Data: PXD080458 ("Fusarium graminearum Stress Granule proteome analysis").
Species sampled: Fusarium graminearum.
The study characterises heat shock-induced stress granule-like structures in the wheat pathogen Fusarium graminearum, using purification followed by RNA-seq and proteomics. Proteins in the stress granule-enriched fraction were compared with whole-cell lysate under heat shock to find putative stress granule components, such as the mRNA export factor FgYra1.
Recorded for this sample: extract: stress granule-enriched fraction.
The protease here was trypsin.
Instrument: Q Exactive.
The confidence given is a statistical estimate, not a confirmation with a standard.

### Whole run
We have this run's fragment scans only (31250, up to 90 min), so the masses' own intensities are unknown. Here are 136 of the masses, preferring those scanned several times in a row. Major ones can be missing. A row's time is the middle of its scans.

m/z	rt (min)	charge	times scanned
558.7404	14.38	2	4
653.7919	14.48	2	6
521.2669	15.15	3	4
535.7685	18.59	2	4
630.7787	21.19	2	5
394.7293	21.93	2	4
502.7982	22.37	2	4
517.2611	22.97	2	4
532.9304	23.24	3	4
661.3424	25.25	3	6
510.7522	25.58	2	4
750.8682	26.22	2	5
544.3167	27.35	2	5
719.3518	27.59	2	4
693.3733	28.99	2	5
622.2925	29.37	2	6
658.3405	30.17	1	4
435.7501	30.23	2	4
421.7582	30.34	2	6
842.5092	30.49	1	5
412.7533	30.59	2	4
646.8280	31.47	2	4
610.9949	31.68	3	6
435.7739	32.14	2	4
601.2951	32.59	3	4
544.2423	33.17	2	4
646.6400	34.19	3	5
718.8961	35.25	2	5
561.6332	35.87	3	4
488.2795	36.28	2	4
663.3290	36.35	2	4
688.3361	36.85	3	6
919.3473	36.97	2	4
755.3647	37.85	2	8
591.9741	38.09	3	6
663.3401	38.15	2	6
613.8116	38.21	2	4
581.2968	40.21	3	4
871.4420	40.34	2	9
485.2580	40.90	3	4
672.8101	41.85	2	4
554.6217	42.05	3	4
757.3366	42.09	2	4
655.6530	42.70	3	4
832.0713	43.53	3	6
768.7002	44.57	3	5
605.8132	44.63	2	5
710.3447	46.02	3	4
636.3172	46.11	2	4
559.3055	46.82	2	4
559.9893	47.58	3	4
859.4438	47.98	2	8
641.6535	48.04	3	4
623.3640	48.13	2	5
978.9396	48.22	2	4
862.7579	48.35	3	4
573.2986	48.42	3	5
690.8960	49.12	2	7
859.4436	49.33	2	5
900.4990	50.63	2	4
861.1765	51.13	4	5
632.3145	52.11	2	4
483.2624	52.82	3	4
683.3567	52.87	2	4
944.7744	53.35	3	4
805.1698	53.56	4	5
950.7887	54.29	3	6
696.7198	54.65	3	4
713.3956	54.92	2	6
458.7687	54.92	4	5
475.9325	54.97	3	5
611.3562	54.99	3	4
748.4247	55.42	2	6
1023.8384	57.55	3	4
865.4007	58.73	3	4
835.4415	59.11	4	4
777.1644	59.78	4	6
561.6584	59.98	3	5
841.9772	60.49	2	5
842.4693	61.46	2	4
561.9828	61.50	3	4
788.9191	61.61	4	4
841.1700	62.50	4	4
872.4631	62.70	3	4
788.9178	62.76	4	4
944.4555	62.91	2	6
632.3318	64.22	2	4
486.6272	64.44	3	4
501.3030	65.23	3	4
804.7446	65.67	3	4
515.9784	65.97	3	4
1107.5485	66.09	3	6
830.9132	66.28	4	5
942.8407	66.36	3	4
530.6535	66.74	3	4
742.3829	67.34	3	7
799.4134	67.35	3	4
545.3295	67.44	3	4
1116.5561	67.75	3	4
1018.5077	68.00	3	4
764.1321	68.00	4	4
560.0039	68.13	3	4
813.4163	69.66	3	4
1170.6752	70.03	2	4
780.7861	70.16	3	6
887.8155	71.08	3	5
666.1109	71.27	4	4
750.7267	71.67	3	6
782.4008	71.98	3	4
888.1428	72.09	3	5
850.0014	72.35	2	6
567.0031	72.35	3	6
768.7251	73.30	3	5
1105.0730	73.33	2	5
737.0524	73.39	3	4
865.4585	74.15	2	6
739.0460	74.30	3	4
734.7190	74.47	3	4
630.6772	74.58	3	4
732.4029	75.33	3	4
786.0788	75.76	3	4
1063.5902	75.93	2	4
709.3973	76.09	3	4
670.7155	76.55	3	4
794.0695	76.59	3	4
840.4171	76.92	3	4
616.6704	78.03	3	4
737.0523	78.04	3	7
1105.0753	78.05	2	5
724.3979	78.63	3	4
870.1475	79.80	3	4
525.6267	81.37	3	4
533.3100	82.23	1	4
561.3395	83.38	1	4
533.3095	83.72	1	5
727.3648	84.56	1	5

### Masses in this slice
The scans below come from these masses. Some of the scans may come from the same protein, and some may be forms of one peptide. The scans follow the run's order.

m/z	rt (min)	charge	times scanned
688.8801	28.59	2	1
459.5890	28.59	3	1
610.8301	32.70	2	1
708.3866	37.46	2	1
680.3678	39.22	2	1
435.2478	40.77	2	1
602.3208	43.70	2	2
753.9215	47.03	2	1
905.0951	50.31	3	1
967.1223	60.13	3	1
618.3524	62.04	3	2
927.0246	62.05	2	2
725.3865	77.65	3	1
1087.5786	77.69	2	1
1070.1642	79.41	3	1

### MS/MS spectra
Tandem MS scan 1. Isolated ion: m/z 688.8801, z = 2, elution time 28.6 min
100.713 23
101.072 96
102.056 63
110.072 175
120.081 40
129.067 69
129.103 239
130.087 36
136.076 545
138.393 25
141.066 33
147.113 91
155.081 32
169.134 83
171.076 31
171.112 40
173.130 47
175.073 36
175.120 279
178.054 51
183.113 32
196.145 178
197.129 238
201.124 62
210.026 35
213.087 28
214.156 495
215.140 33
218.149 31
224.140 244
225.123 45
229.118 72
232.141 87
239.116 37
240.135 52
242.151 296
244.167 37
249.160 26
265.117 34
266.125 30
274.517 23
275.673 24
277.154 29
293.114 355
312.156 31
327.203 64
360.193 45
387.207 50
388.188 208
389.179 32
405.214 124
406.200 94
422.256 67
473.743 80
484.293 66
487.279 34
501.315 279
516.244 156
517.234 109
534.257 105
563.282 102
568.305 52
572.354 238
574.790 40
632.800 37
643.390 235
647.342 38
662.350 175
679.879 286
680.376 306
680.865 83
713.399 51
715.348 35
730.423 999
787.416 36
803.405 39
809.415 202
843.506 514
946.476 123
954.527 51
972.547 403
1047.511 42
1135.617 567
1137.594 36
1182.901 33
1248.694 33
Fragment matches: y1 +R (175.120), y4 +PTK (501.315), y5 +A (572.354), y6 +A (643.390), y7 +S (730.423), y8 +I (843.506), y8(2+) (422.256), y9 +E (972.547), y10 +Y (1135.617), y10(2+) (568.305), y11 +L (1248.694), b2 +QL (242.151), b3 +Y (405.214), b4 +E (534.257), b5 +I (647.342), y4-NH3 (484.293), y7-NH3 (713.399), b2-H2O (224.140), b2-NH3 (225.123), b3-H2O (387.207), b3-NH3 (388.188), b4-H2O (516.244), b4-NH3 (517.234), a1 (101.072), a2 (214.156), prec-H2O(2+) (679.879), prec-NH3(2+) (680.376), int(IS-CO) (173.130), int(IS-H2O) (183.113), int(IS) (201.124), int(AAP) (240.135), int(LY-CO) (249.160), int(YE-CO) (265.117), int(LY) (277.154), int(YE) (293.114), int(PTK) (327.203), int(LYE) (406.200), imm E (102.056), imm Y (136.076)
Possible peptides: {"QLYEISAAPTKR": "99%"}
From: Serine aminopeptidase S33 domain-containing protein (FUG_LOCUS426003, A0A4E9EE96, Gibberella zeae)

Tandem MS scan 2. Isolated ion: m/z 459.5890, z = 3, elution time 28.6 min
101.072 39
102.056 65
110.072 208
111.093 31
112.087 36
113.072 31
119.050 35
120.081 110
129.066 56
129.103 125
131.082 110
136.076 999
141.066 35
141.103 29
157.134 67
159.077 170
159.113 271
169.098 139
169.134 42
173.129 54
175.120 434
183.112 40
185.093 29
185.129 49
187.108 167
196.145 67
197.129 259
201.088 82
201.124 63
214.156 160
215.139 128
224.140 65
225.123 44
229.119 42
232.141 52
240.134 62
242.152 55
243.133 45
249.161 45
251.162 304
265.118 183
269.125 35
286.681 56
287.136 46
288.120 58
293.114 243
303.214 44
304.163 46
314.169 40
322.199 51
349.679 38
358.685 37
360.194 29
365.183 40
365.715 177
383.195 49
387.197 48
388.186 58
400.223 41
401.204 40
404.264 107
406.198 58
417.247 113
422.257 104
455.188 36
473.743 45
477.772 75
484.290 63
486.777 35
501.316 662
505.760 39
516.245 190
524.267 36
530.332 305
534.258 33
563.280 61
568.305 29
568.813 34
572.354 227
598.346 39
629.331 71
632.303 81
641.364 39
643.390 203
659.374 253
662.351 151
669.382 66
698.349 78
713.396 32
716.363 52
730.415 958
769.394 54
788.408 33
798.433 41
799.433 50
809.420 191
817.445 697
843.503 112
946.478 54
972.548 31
The same neutral mass as scan 1, at another charge and at about the same time. Recurring here: that scan's y4, y5, y6, y7, y8, y8(2+), y9 and y10(2+).
Fragment matches: y1 +R (175.120), y2 +K (303.214), y3 +T (404.264), y4 +P (501.316), y4(2+) (251.162), y5 +A (572.354), y5(2+) (286.681), y6 +A (643.390), y6(2+) (322.199), y7 +S (730.415), y7(2+) (365.715), y8 +I (843.503), y8(2+) (422.257), y9 +E (972.548), y9(2+) (486.777), y10(2+) +Y (568.305), b2 +QL (242.152), b4 +YE (534.258), y4-NH3 (484.290), y7-NH3 (713.396), y9-H2O(2+) (477.772), b2-H2O (224.140), b2-NH3 (225.123), b3-NH3 (388.186), b4-H2O (516.245), b5-H2O (629.331), b6-H2O (716.363), a1 (101.072), a2 (214.156), int(SA-CO) (131.082), int(SA-H2O) (141.066), int(AP-CO) (141.103), int(SA) (159.077), int(AP) (169.098), int(IS-CO) (173.129), int(IS-H2O) (183.112), int(IS) (201.124), int(EI-CO) (215.139), int(AAP) (240.134), int(EI) (243.133), int(YE-CO) (265.118), int(YE) (293.114), int(EISA) (401.204), int(LYE) (406.198), imm E (102.056), imm R-NH3 (112.087), imm Y (136.076)
Possible peptides: {"QLYEISAAPTKR": "99%"}
From: Serine aminopeptidase S33 domain-containing protein (FUG_LOCUS426003, A0A4E9EE96, Gibberella zeae)
Probably mixed in: VSAELIER, charge 2, m/z 458.76; its peaks: b2 (187.108), y2 (304.163), y3 (417.247), y4 (530.332), y5 (659.374), y7 (817.445)

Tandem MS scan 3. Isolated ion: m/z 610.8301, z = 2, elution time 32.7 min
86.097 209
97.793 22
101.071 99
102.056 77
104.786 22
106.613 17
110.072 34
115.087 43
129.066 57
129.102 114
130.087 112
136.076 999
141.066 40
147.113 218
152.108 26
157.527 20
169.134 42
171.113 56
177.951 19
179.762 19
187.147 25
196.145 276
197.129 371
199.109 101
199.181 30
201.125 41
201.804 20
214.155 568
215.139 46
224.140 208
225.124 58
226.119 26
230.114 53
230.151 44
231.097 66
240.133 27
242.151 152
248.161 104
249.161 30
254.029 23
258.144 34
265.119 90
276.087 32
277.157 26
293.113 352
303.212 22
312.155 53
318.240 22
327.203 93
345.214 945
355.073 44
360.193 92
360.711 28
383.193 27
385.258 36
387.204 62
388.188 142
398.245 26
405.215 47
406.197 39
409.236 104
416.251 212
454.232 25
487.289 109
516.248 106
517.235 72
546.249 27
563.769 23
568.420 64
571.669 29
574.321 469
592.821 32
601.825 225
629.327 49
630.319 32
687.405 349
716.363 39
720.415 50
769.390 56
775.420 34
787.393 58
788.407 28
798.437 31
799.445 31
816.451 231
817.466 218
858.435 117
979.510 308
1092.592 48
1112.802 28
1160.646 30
Compared with scan 2, the neutral mass is about 156.10 Da lighter. Recurring here: scan 2's b2. Shifted by that mass: that scan's y2 to 147.113 (y1 here), y3 to 248.161 (y2 here), y4 to 345.214 (y3 here), y5 to 416.251 (y4 here), y6 to 487.289 (y5 here).
Fragment matches: y1 +K (147.113), y2 +T (248.161), y3 +P (345.214), y4 +A (416.251), y5 +A (487.289), y6 +S (574.321), y7 +I (687.405), y8 +E (816.451), y9 +Y (979.510), y10 +L (1092.592), b2 +QL (242.151), b3 +Y (405.215), y1-H2O (129.102), y1-NH3 (130.087), y2-H2O (230.151), y3-H2O (327.203), y4-H2O (398.245), y8-H2O (798.437), b2-H2O (224.140), b2-NH3 (225.124), b3-H2O (387.204), b3-NH3 (388.188), b4-H2O (516.248), b4-NH3 (517.235), b5-H2O (629.327), b5-NH3 (630.319), b6-H2O (716.363), b7-H2O (787.393), b8-H2O (858.435), a1 (101.071), a2 (214.155), prec-H2O(2+) (601.825), int(PT-CO) (171.113), int(PT) (199.109), int(IS) (201.125), int(SAA) (230.114), int(AAP) (240.133), int(LY-CO) (249.161), int(YE-CO) (265.119), int(LY) (277.157), int(YE) (293.113), int(LYE) (406.197), imm L/I (86.097), imm E (102.056), imm Y (136.076), y8-H2O iso1 (799.445)
Possible peptides: {"QLYEISAAPTK": "99%"}
From: Serine aminopeptidase S33 domain-containing protein (FUG_LOCUS426003, A0A4E9EE96, Gibberella zeae)
Probably mixed in: AATEVAQTELPPTHPIR, charge 3, m/z 610.99; its peaks: y3 (385.258), y6 (720.415), y7 (817.466), y10 (1160.646)

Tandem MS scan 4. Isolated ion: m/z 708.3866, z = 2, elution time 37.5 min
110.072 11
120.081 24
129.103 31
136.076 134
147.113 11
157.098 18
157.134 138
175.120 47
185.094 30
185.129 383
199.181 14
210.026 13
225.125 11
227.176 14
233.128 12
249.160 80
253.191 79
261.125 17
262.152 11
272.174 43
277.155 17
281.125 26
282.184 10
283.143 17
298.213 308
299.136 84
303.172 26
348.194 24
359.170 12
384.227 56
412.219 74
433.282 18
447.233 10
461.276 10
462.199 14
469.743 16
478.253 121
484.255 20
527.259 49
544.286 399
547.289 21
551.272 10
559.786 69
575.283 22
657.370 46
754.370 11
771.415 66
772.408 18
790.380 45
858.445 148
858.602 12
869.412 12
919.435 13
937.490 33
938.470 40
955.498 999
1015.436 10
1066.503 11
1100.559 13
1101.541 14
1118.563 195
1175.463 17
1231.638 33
Fragment matches: y1 +R (175.120), y2 +S (262.152), y4 +AN (447.233), y5 +P (544.286), y6 +I (657.370), y7 +N (771.415), y8 +S (858.445), y9 +P (955.498), y9(2+) (478.253), y10 +Y (1118.563), y10(2+) (559.786), y11 +I (1231.638), b2 +AL (185.129), b3 +I (298.213), b4 +Y (461.276), y3-NH3 (359.170), y5-NH3 (527.259), y9-H2O (937.490), y9-NH3 (938.470), y9-NH3(2+) (469.743), y10-H2O (1100.559), y10-NH3 (1101.541), y10-NH3(2+) (551.272), a2 (157.134), a4 (433.282), int(PS-CO) (157.098), int(PS) (185.094), int(LI-CO) (199.181), int(LI) (227.176), int(YP-CO) (233.128), int(IY-CO) (249.160), int(YP) (261.125), int(IY) (277.155), int(PSN-H2O) (281.125), int(IPA) (282.184), int(PAN) (283.143), int(PSN) (299.136), int(PSNI) (412.219), int(YPSN) (462.199), imm Y (136.076)
Possible peptides: {"ALIYPSNIPANSR": "99%"}
From: Serine aminopeptidase S33 domain-containing protein (FUG_LOCUS426003, A0A4E9EE96, Gibberella zeae)

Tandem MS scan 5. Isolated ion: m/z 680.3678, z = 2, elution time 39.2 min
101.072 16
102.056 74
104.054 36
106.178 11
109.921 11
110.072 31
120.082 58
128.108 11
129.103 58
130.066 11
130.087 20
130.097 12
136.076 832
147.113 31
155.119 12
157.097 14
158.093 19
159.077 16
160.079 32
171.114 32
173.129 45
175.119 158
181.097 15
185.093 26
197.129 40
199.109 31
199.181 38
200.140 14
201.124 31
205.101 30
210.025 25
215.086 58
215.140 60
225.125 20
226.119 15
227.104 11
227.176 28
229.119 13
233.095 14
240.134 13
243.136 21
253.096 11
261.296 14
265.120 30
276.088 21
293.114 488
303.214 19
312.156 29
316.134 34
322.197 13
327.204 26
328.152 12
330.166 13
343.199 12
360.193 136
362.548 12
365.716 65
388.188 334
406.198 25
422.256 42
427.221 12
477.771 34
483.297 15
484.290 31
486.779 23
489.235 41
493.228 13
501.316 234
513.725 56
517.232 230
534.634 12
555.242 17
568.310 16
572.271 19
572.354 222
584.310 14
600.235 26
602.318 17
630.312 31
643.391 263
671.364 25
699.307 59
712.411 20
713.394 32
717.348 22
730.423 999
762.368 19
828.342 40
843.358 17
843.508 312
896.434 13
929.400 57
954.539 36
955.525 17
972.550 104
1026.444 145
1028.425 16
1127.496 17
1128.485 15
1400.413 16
Compared with scan 2, this peptide measures about 17.02 Da lighter. The peaks in common include scan 2's y6(2+), y7, y7(2+), y8, y8(2+), y9, y9(2+) and y10(2+). Shifted by that mass: scan 2's b2 to 225.125, b4 to 517.232.
Fragment matches: y1 +R (175.119), y2 +K (303.214), y4 +PT (501.316), y5 +A (572.354), y6 +A (643.391), y6(2+) (322.197), y7 +S (730.423), y7(2+) (365.716), y8 +I (843.508), y8(2+) (422.256), y9 +E (972.550), y9(2+) (486.779), y10(2+) +Y (568.310), b2 +[Gln->pyro-Glu]-QL (225.125), b3 +Y (388.188), b4 +E (517.232), b5 +I (630.312), b6 +S (717.348), y1-NH3 (158.093), y4-NH3 (484.290), y7-H2O (712.411), y7-NH3 (713.394), y9-H2O (954.539), y9-NH3 (955.525), y9-H2O(2+) (477.771), b11-H2O(2+) (584.310), a2 (197.129), a3 (360.193), a4 (489.235), a5 (602.318), prec-H2O(2+) (671.364), int(SA) (159.077), int(PT-CO) (171.114), int(IS-CO) (173.129), int(PT-H2O) (181.097), int(PT) (199.109), int(IS) (201.124), int(EI-CO) (215.140), int(AAP) (240.134), int(EI) (243.136), int(YE-CO) (265.120), int(YE) (293.114), int(EIS-H2O) (312.156), int(PTK) (327.204), int(EIS) (330.166), int(ISAA) (343.199), int(LYE) (406.198), int(YEIS) (493.228), imm Q (101.072), imm E (102.056), imm Y (136.076)
Possible peptides: {"[Gln->pyro-Glu]-QLYEISAAPTKR": "99%"}
From: Serine aminopeptidase S33 domain-containing protein (FUG_LOCUS426003, A0A4E9EE96, Gibberella zeae)

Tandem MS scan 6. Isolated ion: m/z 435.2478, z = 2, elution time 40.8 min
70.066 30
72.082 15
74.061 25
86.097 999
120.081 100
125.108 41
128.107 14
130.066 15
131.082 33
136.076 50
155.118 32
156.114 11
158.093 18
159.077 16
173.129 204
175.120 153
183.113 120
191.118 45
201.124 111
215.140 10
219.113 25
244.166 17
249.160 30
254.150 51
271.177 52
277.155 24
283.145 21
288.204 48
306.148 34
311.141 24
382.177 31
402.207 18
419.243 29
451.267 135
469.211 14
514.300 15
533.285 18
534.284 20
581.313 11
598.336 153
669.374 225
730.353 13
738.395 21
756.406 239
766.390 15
Fragment matches: y1 +R (175.120), y2 +I (288.204), y3 +Y (451.267), y4 +F (598.336), y5 +A (669.374), y6 +S (756.406), b2 +LS (201.124), y1-NH3 (158.093), y2-NH3 (271.177), y4-NH3 (581.313), y6-H2O (738.395), b2-H2O (183.113), b3-H2O (254.150), a2 (173.129), a3 (244.166), int(SA-CO) (131.082), int(SA) (159.077), int(AF-CO) (191.118), int(AF) (219.113), int(YI-CO) (249.160), int(YI) (277.155), int(FY-CO) (283.145), int(SAF) (306.148), int(FY) (311.141), int(AFY) (382.177), int(SAFY) (469.211), imm L/I (86.097), imm F (120.081), imm Y (136.076)
Possible peptides: {"LSAFYIR": "99%"}
From: Serine aminopeptidase S33 domain-containing protein (FUG_LOCUS426003, A0A4E9EE96, Gibberella zeae)

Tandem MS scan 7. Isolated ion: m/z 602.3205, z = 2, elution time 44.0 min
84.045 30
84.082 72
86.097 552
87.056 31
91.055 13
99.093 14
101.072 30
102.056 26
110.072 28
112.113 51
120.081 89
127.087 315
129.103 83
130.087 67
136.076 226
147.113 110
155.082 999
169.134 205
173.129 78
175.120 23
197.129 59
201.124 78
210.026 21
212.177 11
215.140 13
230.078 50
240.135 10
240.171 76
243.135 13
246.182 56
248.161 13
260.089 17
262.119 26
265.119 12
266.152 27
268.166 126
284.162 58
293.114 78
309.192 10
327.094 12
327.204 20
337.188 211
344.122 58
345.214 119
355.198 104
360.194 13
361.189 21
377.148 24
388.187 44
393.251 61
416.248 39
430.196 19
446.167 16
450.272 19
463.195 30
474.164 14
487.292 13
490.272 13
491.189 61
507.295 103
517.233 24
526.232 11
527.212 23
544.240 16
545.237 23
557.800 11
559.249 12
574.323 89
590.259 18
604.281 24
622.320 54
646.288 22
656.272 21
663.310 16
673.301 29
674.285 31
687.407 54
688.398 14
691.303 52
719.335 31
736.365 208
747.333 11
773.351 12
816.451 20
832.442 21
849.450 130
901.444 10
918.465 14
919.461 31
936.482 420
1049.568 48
Compared with scan 3, this peptide measures about 17.02 Da lighter. Shared peaks include that scan's y1, y2, y3, y4, y5, y6, y7 and y8. Shifted by that mass: scan 3's b3 to 388.187.
Fragment matches: y1 +K (147.113), y2 +T (248.161), y3 +P (345.214), y4 +A (416.248), y5 +A (487.292), y6 +S (574.323), y7 +I (687.407), y8 +E (816.451), b3 +[Gln->pyro-Glu]-QLY (388.187), b4 +E (517.233), y1-H2O (129.103), y1-NH3 (130.087), y3-H2O (327.204), a1 (84.045), a2 (197.129), a3 (360.194), int(AAP) (240.135), imm K-NH3 (84.082), imm L/I (86.097), imm Q (101.072), imm E (102.056), imm Y (136.076)
Possible peptides: {"[Gln->pyro-Glu]-QLYEISAAPTK": "90%"}
From: Serine aminopeptidase S33 domain-containing protein (FUG_LOCUS426003, A0A4E9EE96, Gibberella zeae)

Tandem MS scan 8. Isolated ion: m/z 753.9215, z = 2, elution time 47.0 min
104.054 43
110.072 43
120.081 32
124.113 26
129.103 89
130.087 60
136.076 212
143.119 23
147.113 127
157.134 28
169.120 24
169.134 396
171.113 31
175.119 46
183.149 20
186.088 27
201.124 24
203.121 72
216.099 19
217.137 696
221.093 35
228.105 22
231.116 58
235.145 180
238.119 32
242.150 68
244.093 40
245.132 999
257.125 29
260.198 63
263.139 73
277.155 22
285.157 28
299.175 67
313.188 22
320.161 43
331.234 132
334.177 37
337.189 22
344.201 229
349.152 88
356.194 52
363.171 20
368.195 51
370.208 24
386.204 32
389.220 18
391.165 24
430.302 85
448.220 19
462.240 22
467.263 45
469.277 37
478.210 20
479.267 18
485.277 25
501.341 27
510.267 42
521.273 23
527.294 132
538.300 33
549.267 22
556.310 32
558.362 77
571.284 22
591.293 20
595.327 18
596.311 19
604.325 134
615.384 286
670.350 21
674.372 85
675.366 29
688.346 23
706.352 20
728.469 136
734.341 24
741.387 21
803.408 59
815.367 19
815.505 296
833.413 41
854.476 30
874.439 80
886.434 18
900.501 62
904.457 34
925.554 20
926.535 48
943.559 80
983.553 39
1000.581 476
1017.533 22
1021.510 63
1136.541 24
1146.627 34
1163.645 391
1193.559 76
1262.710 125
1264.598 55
Fragment matches: y1 +K (147.113), y2 +I (260.198), y3 +A (331.234), y4 +V (430.302), y5 +A (501.341), y6 +G (558.362), y7 +G (615.384), y8 +L (728.469), y9 +S (815.505), y10 +Q (943.559), y11 +G (1000.581), y12 +Y (1163.645), y13 +V (1262.710), b2 +LM (245.132), b3 +V (344.201), y1-H2O (129.103), y1-NH3 (130.087), y10-H2O (925.554), y10-NH3 (926.535), y11-NH3 (983.553), y12-NH3 (1146.627), a2 (217.137), int(LG-CO) (143.119), int(LG) (171.113), int(GQ) (186.088), int(SL) (201.124), int(MV-CO) (203.121), int(QS) (216.099), int(YG) (221.093), int(MV) (231.116), int(VY-CO) (235.145), int(AVA) (242.150), int(VY) (263.139), int(GGAV) (285.157), int(LGGA) (299.175), int(VYG) (320.161), int(YGQ) (349.152), int(GQSL) (386.204), int(VYGQ) (448.220), imm M (104.054), imm Y (136.076)
Possible peptides: {"LMVYGQSLGGAVAIK": "99%"}
From: Serine aminopeptidase S33 domain-containing protein (FUG_LOCUS426003, A0A4E9EE96, Gibberella zeae)

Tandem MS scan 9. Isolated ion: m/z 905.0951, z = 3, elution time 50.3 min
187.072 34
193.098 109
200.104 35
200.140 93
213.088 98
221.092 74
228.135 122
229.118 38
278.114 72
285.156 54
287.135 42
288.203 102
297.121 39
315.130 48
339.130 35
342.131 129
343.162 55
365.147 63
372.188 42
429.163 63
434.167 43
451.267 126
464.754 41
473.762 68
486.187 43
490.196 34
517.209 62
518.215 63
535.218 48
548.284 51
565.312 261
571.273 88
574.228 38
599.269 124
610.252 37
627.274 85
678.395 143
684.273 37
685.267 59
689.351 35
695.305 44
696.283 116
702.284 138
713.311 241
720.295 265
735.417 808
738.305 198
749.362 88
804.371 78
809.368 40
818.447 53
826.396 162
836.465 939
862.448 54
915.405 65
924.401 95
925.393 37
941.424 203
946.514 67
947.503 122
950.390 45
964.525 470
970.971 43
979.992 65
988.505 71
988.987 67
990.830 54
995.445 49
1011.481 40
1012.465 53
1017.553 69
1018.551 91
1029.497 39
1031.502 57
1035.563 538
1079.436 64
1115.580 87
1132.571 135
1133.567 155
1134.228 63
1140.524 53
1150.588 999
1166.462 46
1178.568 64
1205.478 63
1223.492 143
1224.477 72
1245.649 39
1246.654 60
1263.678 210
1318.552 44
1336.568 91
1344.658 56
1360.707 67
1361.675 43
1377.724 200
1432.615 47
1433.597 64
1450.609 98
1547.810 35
Fragment matches: y2 +LR (288.203), y3 +Y (451.267), y4 +N (565.312), y5 +L (678.395), y6 +G (735.417), y7 +T (836.465), y8 +Q (964.525), y9 +A (1035.563), y10 +D (1150.588), y11 +I (1263.678), y12 +N (1377.724), y14 +GL (1547.810), b2 +GY (221.092), b3 +G (278.114), b4 +S (365.147), b7 +STG (610.252), b8 +Q (738.305), b10 +PD (950.390), b11 +E (1079.436), b12 +S (1166.462), b13 +G (1223.492), b14 +L (1336.568), b15 +N (1450.609), y4-NH3 (548.284), y7-H2O (818.447), y8-H2O (946.514), y8-NH3 (947.503), y8-H2O(2+) (473.762), y9-H2O (1017.553), y10-H2O (1132.571), y10-NH3 (1133.567), y11-H2O (1245.649), y11-NH3 (1246.654), b5-H2O (434.167), b6-H2O (535.218), b8-H2O (720.295), b13-H2O (1205.478), b14-H2O (1318.552), b15-H2O (1432.615), b15-NH3 (1433.597), a2 (193.098), int(DA) (187.072), int(AQ) (200.104), int(LN-CO) (200.140), int(PD) (213.088), int(LN) (228.135), int(ID) (229.118), int(GLN) (285.156), int(TGQ) (287.135), int(DAQ) (315.130), int(PDE) (342.131), int(NID) (343.162), int(SGLN) (372.188), int(PDES) (429.163), int(PDESG) (486.187), int(PDESGL) (599.269)
Possible peptides: {"GYGSSTGQPDESGLNIDAQTGLNYLR": "99%"}
From: Serine aminopeptidase S33 domain-containing protein (FUG_LOCUS426003, A0A4E9EE96, Gibberella zeae)
Probably mixed in: LLGNSFFVQDGDLQEK, charge 2, m/z 905.46; its peaks: y6 (689.351), y7 (804.371), y9 (1031.502), y10 (1178.568)

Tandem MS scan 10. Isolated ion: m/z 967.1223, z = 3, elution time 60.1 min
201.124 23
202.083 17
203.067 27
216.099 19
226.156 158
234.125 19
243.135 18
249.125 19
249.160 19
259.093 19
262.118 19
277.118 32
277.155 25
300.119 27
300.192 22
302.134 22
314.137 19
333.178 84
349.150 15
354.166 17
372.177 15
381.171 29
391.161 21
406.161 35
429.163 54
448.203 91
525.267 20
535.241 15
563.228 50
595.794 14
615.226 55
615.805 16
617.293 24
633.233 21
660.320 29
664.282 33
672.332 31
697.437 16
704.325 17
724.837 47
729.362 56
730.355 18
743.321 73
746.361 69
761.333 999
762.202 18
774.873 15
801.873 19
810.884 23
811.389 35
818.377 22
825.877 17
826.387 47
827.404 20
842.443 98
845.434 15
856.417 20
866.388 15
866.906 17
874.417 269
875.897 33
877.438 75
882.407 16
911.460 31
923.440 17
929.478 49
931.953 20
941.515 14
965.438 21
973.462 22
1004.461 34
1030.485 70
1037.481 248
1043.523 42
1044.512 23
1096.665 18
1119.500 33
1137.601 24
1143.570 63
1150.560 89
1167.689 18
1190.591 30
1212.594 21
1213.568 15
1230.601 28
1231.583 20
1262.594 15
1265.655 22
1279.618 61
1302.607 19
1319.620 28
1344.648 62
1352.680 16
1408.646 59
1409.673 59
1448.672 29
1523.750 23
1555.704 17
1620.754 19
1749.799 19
Fragment matches: y3 +GEK (333.178), y4 +D (448.203), y5 +D (563.228), y6 +T (664.282), y7 +P (761.333), y7(2+) (381.171), y8 +I (874.417), y9 +Y (1037.481), y10 +L (1150.560), y11 +E (1279.618), y12 +E (1408.646), y13 +F (1555.704), b2 +SD (203.067), b3 +V (302.134), b8 (826.387), b9 +F (973.462), b10 +G (1030.485), b11 +L (1143.570), b12 +S (1230.601), b12(2+) (615.805), b13 +N (1344.648), b14(2+) +F (746.361), b15 +E (1620.754), b15(2+) (810.884), b16 +E (1749.799), b17(2+) +L (931.953), y7-H2O (743.321), y8-H2O (856.417), y11-NH3 (1262.594), b12-H2O (1212.594), b12-NH3 (1213.568), b15-H2O(2+) (801.873), b16-H2O(2+) (866.388), b17-NH3(2+) (923.440), b18-H2O(2+) (1004.461), int(LS) (201.124), int(SN) (202.083), int(PK) (226.156), int(NF-CO) (234.125), int(EL) (243.135), int(FE-CO) (249.125), int(LY-CO) (249.160), int(EE) (259.093), int(NF) (262.118), int(FE) (277.118), int(LY) (277.155), int(PSD) (300.119), int(PTD) (314.137), int(SNF) (349.150), int(EEL-H2O) (354.166), int(EEL) (372.177), int(NFE) (391.161), int(FEE) (406.161), int(PTDD) (429.163), int(PKPSD) (525.267), int(EELY) (535.241), int(PTDDGE) (615.226), int(PSDFGL) (617.293), int(PKPSDF) (672.332), b15(2+) iso1 (811.389)
Possible peptides: {"SDVPKPSDFGLSNFEELYIPTDDGEK": "99%"}
From: Serine aminopeptidase S33 domain-containing protein (FUG_LOCUS426003, A0A4E9EE96, Gibberella zeae)

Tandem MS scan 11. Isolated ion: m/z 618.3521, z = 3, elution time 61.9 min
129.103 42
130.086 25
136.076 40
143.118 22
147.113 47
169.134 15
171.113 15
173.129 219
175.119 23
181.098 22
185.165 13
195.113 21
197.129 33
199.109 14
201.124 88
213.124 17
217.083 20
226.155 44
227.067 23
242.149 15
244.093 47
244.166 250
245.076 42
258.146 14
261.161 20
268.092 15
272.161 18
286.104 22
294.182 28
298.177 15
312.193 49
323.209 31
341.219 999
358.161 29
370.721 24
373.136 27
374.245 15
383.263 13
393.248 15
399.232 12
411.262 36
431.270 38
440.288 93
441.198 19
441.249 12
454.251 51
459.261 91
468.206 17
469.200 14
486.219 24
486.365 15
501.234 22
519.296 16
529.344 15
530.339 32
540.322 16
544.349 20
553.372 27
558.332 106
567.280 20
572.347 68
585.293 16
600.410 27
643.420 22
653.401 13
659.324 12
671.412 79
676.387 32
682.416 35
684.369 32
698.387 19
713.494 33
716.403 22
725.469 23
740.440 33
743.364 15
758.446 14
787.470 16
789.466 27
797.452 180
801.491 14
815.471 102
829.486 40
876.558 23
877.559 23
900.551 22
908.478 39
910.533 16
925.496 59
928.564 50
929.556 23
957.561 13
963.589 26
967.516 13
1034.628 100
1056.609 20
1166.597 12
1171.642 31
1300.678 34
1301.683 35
Fragment matches: y1 +K (147.113), y2 +P (244.166), y3 +P (341.219), y3(2+) (171.113), y4 +V (440.288), y5 +I (553.372), y6 +E (682.416), y8 +QD (925.496), y14(3+) (519.296), b2 +VP (197.129), b3 +T (298.177), b4 +L (411.262), b5 +F (558.332), b6 +I (671.412), b7 +S (758.446), b8 +G (815.471), b10 +LQ (1056.609), b11 +D (1171.642), b12 +E (1300.678), y1-H2O (129.103), y1-NH3 (130.086), y2-H2O (226.155), y3-H2O (323.209), y8-NH3 (908.478), y8-H2O(2+) (454.251), b4-H2O (393.248), b5-H2O (540.322), b6-H2O (653.401), b7-H2O (740.440), a2 (169.134), a5 (530.339), a6 (643.420), a8 (787.470), int(IS-CO) (173.129), int(PT-H2O) (181.098), int(PP) (195.113), int(PT) (199.109), int(IS) (201.124), int(DE-CO) (217.083), int(DE-H2O) (227.067), int(LQ) (242.149), int(QD) (244.093), int(DE) (245.076), int(ISG) (258.146), int(LF) (261.161), int(VPP) (294.182), int(PTL) (312.193), int(DEI) (358.161), int(QDE) (373.136), int(LFI) (374.245), int(PTLF) (459.261), int(LQDE) (486.219), int(PTLFI) (572.347), b12 iso1 (1301.683)
Possible peptides: {"VPTLFISGLQDEIVPPK": "99%"}
From: Serine aminopeptidase S33 domain-containing protein (FUG_LOCUS426003, A0A4E9EE96, Gibberella zeae)

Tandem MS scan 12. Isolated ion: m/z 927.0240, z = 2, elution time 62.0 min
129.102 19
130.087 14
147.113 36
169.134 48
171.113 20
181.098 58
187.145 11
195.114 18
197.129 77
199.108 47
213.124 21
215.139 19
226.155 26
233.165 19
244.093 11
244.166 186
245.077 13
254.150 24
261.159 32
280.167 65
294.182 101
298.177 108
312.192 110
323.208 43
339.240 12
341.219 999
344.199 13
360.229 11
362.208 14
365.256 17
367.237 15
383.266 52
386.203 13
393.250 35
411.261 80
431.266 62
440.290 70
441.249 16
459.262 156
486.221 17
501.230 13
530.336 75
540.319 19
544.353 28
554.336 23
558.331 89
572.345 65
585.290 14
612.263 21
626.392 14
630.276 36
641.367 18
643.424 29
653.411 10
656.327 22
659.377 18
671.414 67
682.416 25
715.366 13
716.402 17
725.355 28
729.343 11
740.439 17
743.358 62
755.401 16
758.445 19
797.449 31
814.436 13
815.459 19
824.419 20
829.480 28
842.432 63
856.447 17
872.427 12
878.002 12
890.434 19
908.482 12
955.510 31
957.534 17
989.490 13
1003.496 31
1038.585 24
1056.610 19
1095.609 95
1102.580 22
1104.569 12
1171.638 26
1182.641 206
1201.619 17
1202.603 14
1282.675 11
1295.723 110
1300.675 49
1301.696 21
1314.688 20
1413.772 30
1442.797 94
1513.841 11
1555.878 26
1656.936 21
The same neutral mass as scan 11, at another charge and at about the same time. Recurring here: that scan's b10, b11, b12, y1, y2, y3, y4 and y6.
Fragment matches: y1 +K (147.113), y2 +P (244.166), y3 +P (341.219), y4 +V (440.290), y6 +EI (682.416), y7 +D (797.449), y9 +LQ (1038.585), y10 +G (1095.609), y11 +S (1182.641), y12 +I (1295.723), y13 +F (1442.797), y14 +L (1555.878), y15 +T (1656.936), b2 +VP (197.129), b3 +T (298.177), b4 +L (411.261), b5 +F (558.331), b6 +I (671.414), b7 +S (758.445), b10 +GLQ (1056.610), b11 +D (1171.638), b12 +E (1300.675), b13 +I (1413.772), y1-H2O (129.102), y1-NH3 (130.087), y2-H2O (226.155), y3-H2O (323.208), y8-NH3 (908.482), b3-H2O (280.167), b4-H2O (393.250), b5-H2O (540.319), b7-H2O (740.439), b12-H2O (1282.675), a2 (169.134), a4 (383.266), a5 (530.336), a6 (643.424), int(GL) (171.113), int(PT-H2O) (181.098), int(TL-CO) (187.145), int(PP) (195.114), int(PT) (199.108), int(TL) (215.139), int(LF-CO) (233.165), int(QD) (244.093), int(DE) (245.077), int(LF) (261.159), int(VPP) (294.182), int(PTL) (312.192), int(TLF-H2O) (344.199), int(TLF) (362.208), int(SGLQ) (386.203), int(PTLF) (459.262), int(LQDE) (486.221), int(PTLFI) (572.345), int(PTLFIS) (659.377)
Possible peptides: {"VPTLFISGLQDEIVPPK": "98%"}
From: Serine aminopeptidase S33 domain-containing protein (FUG_LOCUS426003, A0A4E9EE96, Gibberella zeae)

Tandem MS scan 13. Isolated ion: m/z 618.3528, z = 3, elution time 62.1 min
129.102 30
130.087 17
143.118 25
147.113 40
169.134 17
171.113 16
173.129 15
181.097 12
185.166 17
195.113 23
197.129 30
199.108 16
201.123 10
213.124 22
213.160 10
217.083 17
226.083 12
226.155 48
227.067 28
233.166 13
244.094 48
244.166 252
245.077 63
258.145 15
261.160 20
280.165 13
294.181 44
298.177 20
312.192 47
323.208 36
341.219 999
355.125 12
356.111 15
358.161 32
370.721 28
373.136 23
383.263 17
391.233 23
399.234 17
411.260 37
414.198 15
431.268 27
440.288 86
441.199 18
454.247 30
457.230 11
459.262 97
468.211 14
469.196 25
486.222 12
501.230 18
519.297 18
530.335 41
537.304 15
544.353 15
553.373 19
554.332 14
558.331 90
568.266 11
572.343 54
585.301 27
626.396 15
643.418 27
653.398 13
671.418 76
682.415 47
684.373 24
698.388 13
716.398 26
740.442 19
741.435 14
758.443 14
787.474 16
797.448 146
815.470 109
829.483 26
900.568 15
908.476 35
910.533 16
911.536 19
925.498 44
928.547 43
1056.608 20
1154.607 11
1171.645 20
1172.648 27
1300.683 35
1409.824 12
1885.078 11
The same precursor as scan 11 and at about the same time. Shared peaks include that scan's y2, y3, y3(2+), y4, y5, y6, y8 and y14(3+).
Fragment matches: y1 +K (147.113), y2 +P (244.166), y3 +P (341.219), y3(2+) (171.113), y4 +V (440.288), y5 +I (553.373), y6 +E (682.415), y7 +D (797.448), y8 +Q (925.498), y14(3+) (519.297), b2 +VP (197.129), b3 +T (298.177), b4 +L (411.260), b5 +F (558.331), b6 +I (671.418), b7 +S (758.443), b8 +G (815.470), b9 +L (928.547), b10 +Q (1056.608), b11 +D (1171.645), b12 +E (1300.683), y1-H2O (129.102), y1-NH3 (130.087), y2-H2O (226.155), y3-H2O (323.208), y8-NH3 (908.476), y8-H2O(2+) (454.247), b3-H2O (280.165), b6-H2O (653.398), b7-H2O (740.442), b9-H2O (910.533), b11-NH3 (1154.607), a2 (169.134), a4 (383.263), a5 (530.335), a6 (643.418), a8 (787.474), int(IS-CO) (173.129), int(PT-H2O) (181.097), int(IV-CO) (185.166), int(PP) (195.113), int(PT) (199.108), int(IS) (201.123), int(IV) (213.160), int(DE-CO) (217.083), int(DE-H2O) (227.067), int(LF-CO) (233.166), int(QD) (244.094), int(DE) (245.077), int(ISG) (258.145), int(LF) (261.160), int(VPP) (294.181), int(PTL) (312.192), int(QDE-H2O) (355.125), int(DEI) (358.161), int(QDE) (373.136), int(GLQD) (414.198), int(DEIV) (457.230), int(PTLF) (459.262), int(LQDE) (486.222), int(PTLFI) (572.343), b9-H2O iso1 (911.536), b11 iso1 (1172.648)
Possible peptides: {"VPTLFISGLQDEIVPPK": "99%"}
From: Serine aminopeptidase S33 domain-containing protein (FUG_LOCUS426003, A0A4E9EE96, Gibberella zeae)

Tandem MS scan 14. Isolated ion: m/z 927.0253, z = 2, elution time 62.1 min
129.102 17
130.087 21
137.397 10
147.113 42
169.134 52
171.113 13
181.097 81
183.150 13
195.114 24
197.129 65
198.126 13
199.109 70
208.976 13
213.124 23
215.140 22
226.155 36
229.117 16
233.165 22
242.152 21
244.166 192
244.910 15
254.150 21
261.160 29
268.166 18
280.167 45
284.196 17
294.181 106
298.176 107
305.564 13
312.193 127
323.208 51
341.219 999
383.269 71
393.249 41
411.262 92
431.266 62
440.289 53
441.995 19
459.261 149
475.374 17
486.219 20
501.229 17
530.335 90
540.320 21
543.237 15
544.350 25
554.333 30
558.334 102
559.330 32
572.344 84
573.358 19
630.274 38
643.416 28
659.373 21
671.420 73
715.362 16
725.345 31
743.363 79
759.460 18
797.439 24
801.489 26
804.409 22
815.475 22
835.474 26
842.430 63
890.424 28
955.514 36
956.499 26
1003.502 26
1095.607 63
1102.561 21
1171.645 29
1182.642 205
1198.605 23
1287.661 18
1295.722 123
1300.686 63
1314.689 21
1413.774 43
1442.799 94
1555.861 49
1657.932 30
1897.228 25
The same neutral mass as scan 13, at another charge and at about the same time. Recurring here: that scan's b8, b11, b12, y1, y2, y3, y4 and y7.
Fragment matches: y1 +K (147.113), y2 +P (244.166), y3 +P (341.219), y4 +V (440.289), y7 +DEI (797.439), y10 +GLQ (1095.607), y11 +S (1182.642), y12 +I (1295.722), y13 +F (1442.799), y14 +L (1555.861), b2 +VP (197.129), b3 +T (298.176), b4 +L (411.262), b5 +F (558.334), b6 +I (671.420), b8 +SG (815.475), b11 +LQD (1171.645), b12 +E (1300.686), b13 +I (1413.774), y1-H2O (129.102), y1-NH3 (130.087), y2-H2O (226.155), y3-H2O (323.208), b3-H2O (280.167), b4-H2O (393.249), b5-H2O (540.320), a2 (169.134), a4 (383.269), a5 (530.335), a6 (643.416), int(GL) (171.113), int(PT-H2O) (181.097), int(PP) (195.114), int(PT) (199.109), int(TL) (215.140), int(LF-CO) (233.165), int(LQ) (242.152), int(LF) (261.160), int(VPP) (294.181), int(PTL) (312.193), int(PTLF) (459.261), int(LQDE) (486.219), int(PTLFI) (572.344)
Possible peptides: {"VPTLFISGLQDEIVPPK": "99%"}
From: Serine aminopeptidase S33 domain-containing protein (FUG_LOCUS426003, A0A4E9EE96, Gibberella zeae)

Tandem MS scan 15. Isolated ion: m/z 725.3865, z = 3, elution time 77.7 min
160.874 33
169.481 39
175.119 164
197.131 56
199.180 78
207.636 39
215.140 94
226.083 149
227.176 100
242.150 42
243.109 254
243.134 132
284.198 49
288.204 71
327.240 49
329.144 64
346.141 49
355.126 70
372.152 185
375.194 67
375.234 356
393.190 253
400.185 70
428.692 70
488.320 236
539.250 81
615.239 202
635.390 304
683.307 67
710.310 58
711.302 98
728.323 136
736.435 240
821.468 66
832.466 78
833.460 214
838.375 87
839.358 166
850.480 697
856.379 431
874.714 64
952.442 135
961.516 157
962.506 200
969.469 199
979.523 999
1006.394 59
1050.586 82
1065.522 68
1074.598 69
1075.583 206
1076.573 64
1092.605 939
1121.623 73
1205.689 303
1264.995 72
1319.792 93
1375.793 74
Fragment matches: y1 +R (175.119), y2 +I (288.204), y3 +S (375.234), y4 +L (488.320), y5 +F (635.390), y6 +T (736.435), y7 +N (850.480), y8 +E (979.523), y9 +L (1092.605), y10 +I (1205.689), y12 +GL (1375.793), b2 +NQ (243.109), b3 +E (372.152), b6 +AGD (615.239), b7 +I (728.323), b9 +AG (856.379), b10 +L (969.469), y7-H2O (832.466), y7-NH3 (833.460), y8-H2O (961.516), y9-H2O (1074.598), y9-NH3 (1075.583), b2-NH3 (226.083), b3-NH3 (355.126), b7-H2O (710.310), b7-NH3 (711.302), b9-H2O (838.375), b9-NH3 (839.358), b10-NH3 (952.442), b11-NH3 (1065.522), int(LI-CO) (199.180), int(LE-CO) (215.140), int(LI) (227.176), int(IAG) (242.150), int(LE) (243.134), int(GLI) (284.198), int(QEA) (329.144)
Possible peptides: {"NQEAGDIAGLILENTFLSIR": "99%"}
From: Serine aminopeptidase S33 domain-containing protein (FUG_LOCUS426003, A0A4E9EE96, Gibberella zeae)

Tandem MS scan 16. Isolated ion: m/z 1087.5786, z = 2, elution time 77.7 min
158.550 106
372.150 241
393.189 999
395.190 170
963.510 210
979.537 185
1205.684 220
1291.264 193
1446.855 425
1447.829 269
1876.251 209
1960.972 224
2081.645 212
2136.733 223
The same neutral mass as scan 15, at another charge and at about the same time. Shared peaks include that scan's b3, y8 and y10.
Fragment matches: y8 (979.537), y10 +IL (1205.684), y13 +AGL (1446.855), b3 +NQE (372.150)
Possible peptides: {"NQEAGDIAGLILENTFLSIR": "60%"}
From: Serine aminopeptidase S33 domain-containing protein (FUG_LOCUS426003, A0A4E9EE96, Gibberella zeae), if the peptide is right

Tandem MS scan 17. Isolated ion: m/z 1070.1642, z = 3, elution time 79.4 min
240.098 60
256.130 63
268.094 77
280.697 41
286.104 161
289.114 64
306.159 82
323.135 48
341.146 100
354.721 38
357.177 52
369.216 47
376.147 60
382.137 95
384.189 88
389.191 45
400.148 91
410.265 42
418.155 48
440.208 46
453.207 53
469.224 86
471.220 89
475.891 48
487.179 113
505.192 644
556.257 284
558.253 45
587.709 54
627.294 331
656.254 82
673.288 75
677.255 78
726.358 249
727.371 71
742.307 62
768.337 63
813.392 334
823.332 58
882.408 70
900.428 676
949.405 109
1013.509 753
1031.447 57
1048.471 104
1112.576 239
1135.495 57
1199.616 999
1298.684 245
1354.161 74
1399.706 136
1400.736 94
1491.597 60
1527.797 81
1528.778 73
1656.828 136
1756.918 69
Fragment matches: y2 +MR (306.159), y3 +Y (469.224), y4 +S (556.257), y5 +A (627.294), y6 +V (726.358), y7 +S (813.392), y8 +S (900.428), y9 +L (1013.509), y10 +V (1112.576), y11 +S (1199.616), y12 +V (1298.684), y13 +T (1399.706), y14 +Q (1527.797), y15 +E (1656.828), b4 (418.155), b5 +S (505.192), b7 +PA (673.288), y8-H2O (882.408), b3-H2O (286.104), b4-H2O (400.148), b5-H2O (487.179), b7-NH3 (656.254), b8-H2O (742.307), int(SPA) (256.130), int(SSN) (289.114), int(VEQ) (357.177), int(SSNS) (376.147), int(PASQ) (384.189), int(PASQS) (471.220), int(PASQSS) (558.253)
Possible peptides: {"[Acetyl]-SSSNSPASQSSNNYVEQTVSVLSSVASYMR": "99%"}
From: Serine aminopeptidase S33 domain-containing protein (FUG_LOCUS426003, A0A4E9EE96, Gibberella zeae)

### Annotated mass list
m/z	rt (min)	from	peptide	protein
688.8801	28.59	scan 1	QLYEISAAPTKR	Serine aminopeptidase S33 domain-containing protein (A0A4E9EE96)
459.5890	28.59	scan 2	QLYEISAAPTKR	Serine aminopeptidase S33 domain-containing protein (A0A4E9EE96)
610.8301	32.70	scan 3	QLYEISAAPTK	Serine aminopeptidase S33 domain-containing protein (A0A4E9EE96)
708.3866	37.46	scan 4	ALIYPSNIPANSR	Serine aminopeptidase S33 domain-containing protein (A0A4E9EE96)
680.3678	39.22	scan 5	[Gln->pyro-Glu]-QLYEISAAPTKR	Serine aminopeptidase S33 domain-containing protein (A0A4E9EE96)
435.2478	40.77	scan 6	LSAFYIR	Serine aminopeptidase S33 domain-containing protein (A0A4E9EE96)
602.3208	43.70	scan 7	[Gln->pyro-Glu]-QLYEISAAPTK	Serine aminopeptidase S33 domain-containing protein (A0A4E9EE96)
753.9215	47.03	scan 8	LMVYGQSLGGAVAIK	Serine aminopeptidase S33 domain-containing protein (A0A4E9EE96)
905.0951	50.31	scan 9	GYGSSTGQPDESGLNIDAQTGLNYLR	Serine aminopeptidase S33 domain-containing protein (A0A4E9EE96)
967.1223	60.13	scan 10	SDVPKPSDFGLSNFEELYIPTDDGEK	Serine aminopeptidase S33 domain-containing protein (A0A4E9EE96)
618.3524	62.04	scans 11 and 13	VPTLFISGLQDEIVPPK	Serine aminopeptidase S33 domain-containing protein (A0A4E9EE96)
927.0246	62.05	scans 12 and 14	VPTLFISGLQDEIVPPK	Serine aminopeptidase S33 domain-containing protein (A0A4E9EE96)
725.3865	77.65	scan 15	NQEAGDIAGLILENTFLSIR	Serine aminopeptidase S33 domain-containing protein (A0A4E9EE96)
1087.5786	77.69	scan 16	NQEAGDIAGLILENTFLSIR (uncertain)	Serine aminopeptidase S33 domain-containing protein (A0A4E9EE96), if the peptide is right
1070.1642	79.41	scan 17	[Acetyl]-SSSNSPASQSSNNYVEQTVSVLSSVASYMR	Serine aminopeptidase S33 domain-containing protein (A0A4E9EE96)

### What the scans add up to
- Scans 1, 2, 3, 4, 5, 6, 7, 8, 9, 10, 11, 12, 13, 14, 15 and 17: 10 peptides of Serine aminopeptidase S33 domain-containing protein (FUG_LOCUS426003, A0A4E9EE96, Gibberella zeae). These scans cover residues 11-40, 63-108, 155-180, 190-204, 209-228, 261-277 and 281-292 of its 332 residues. Scan 16 may belong here too.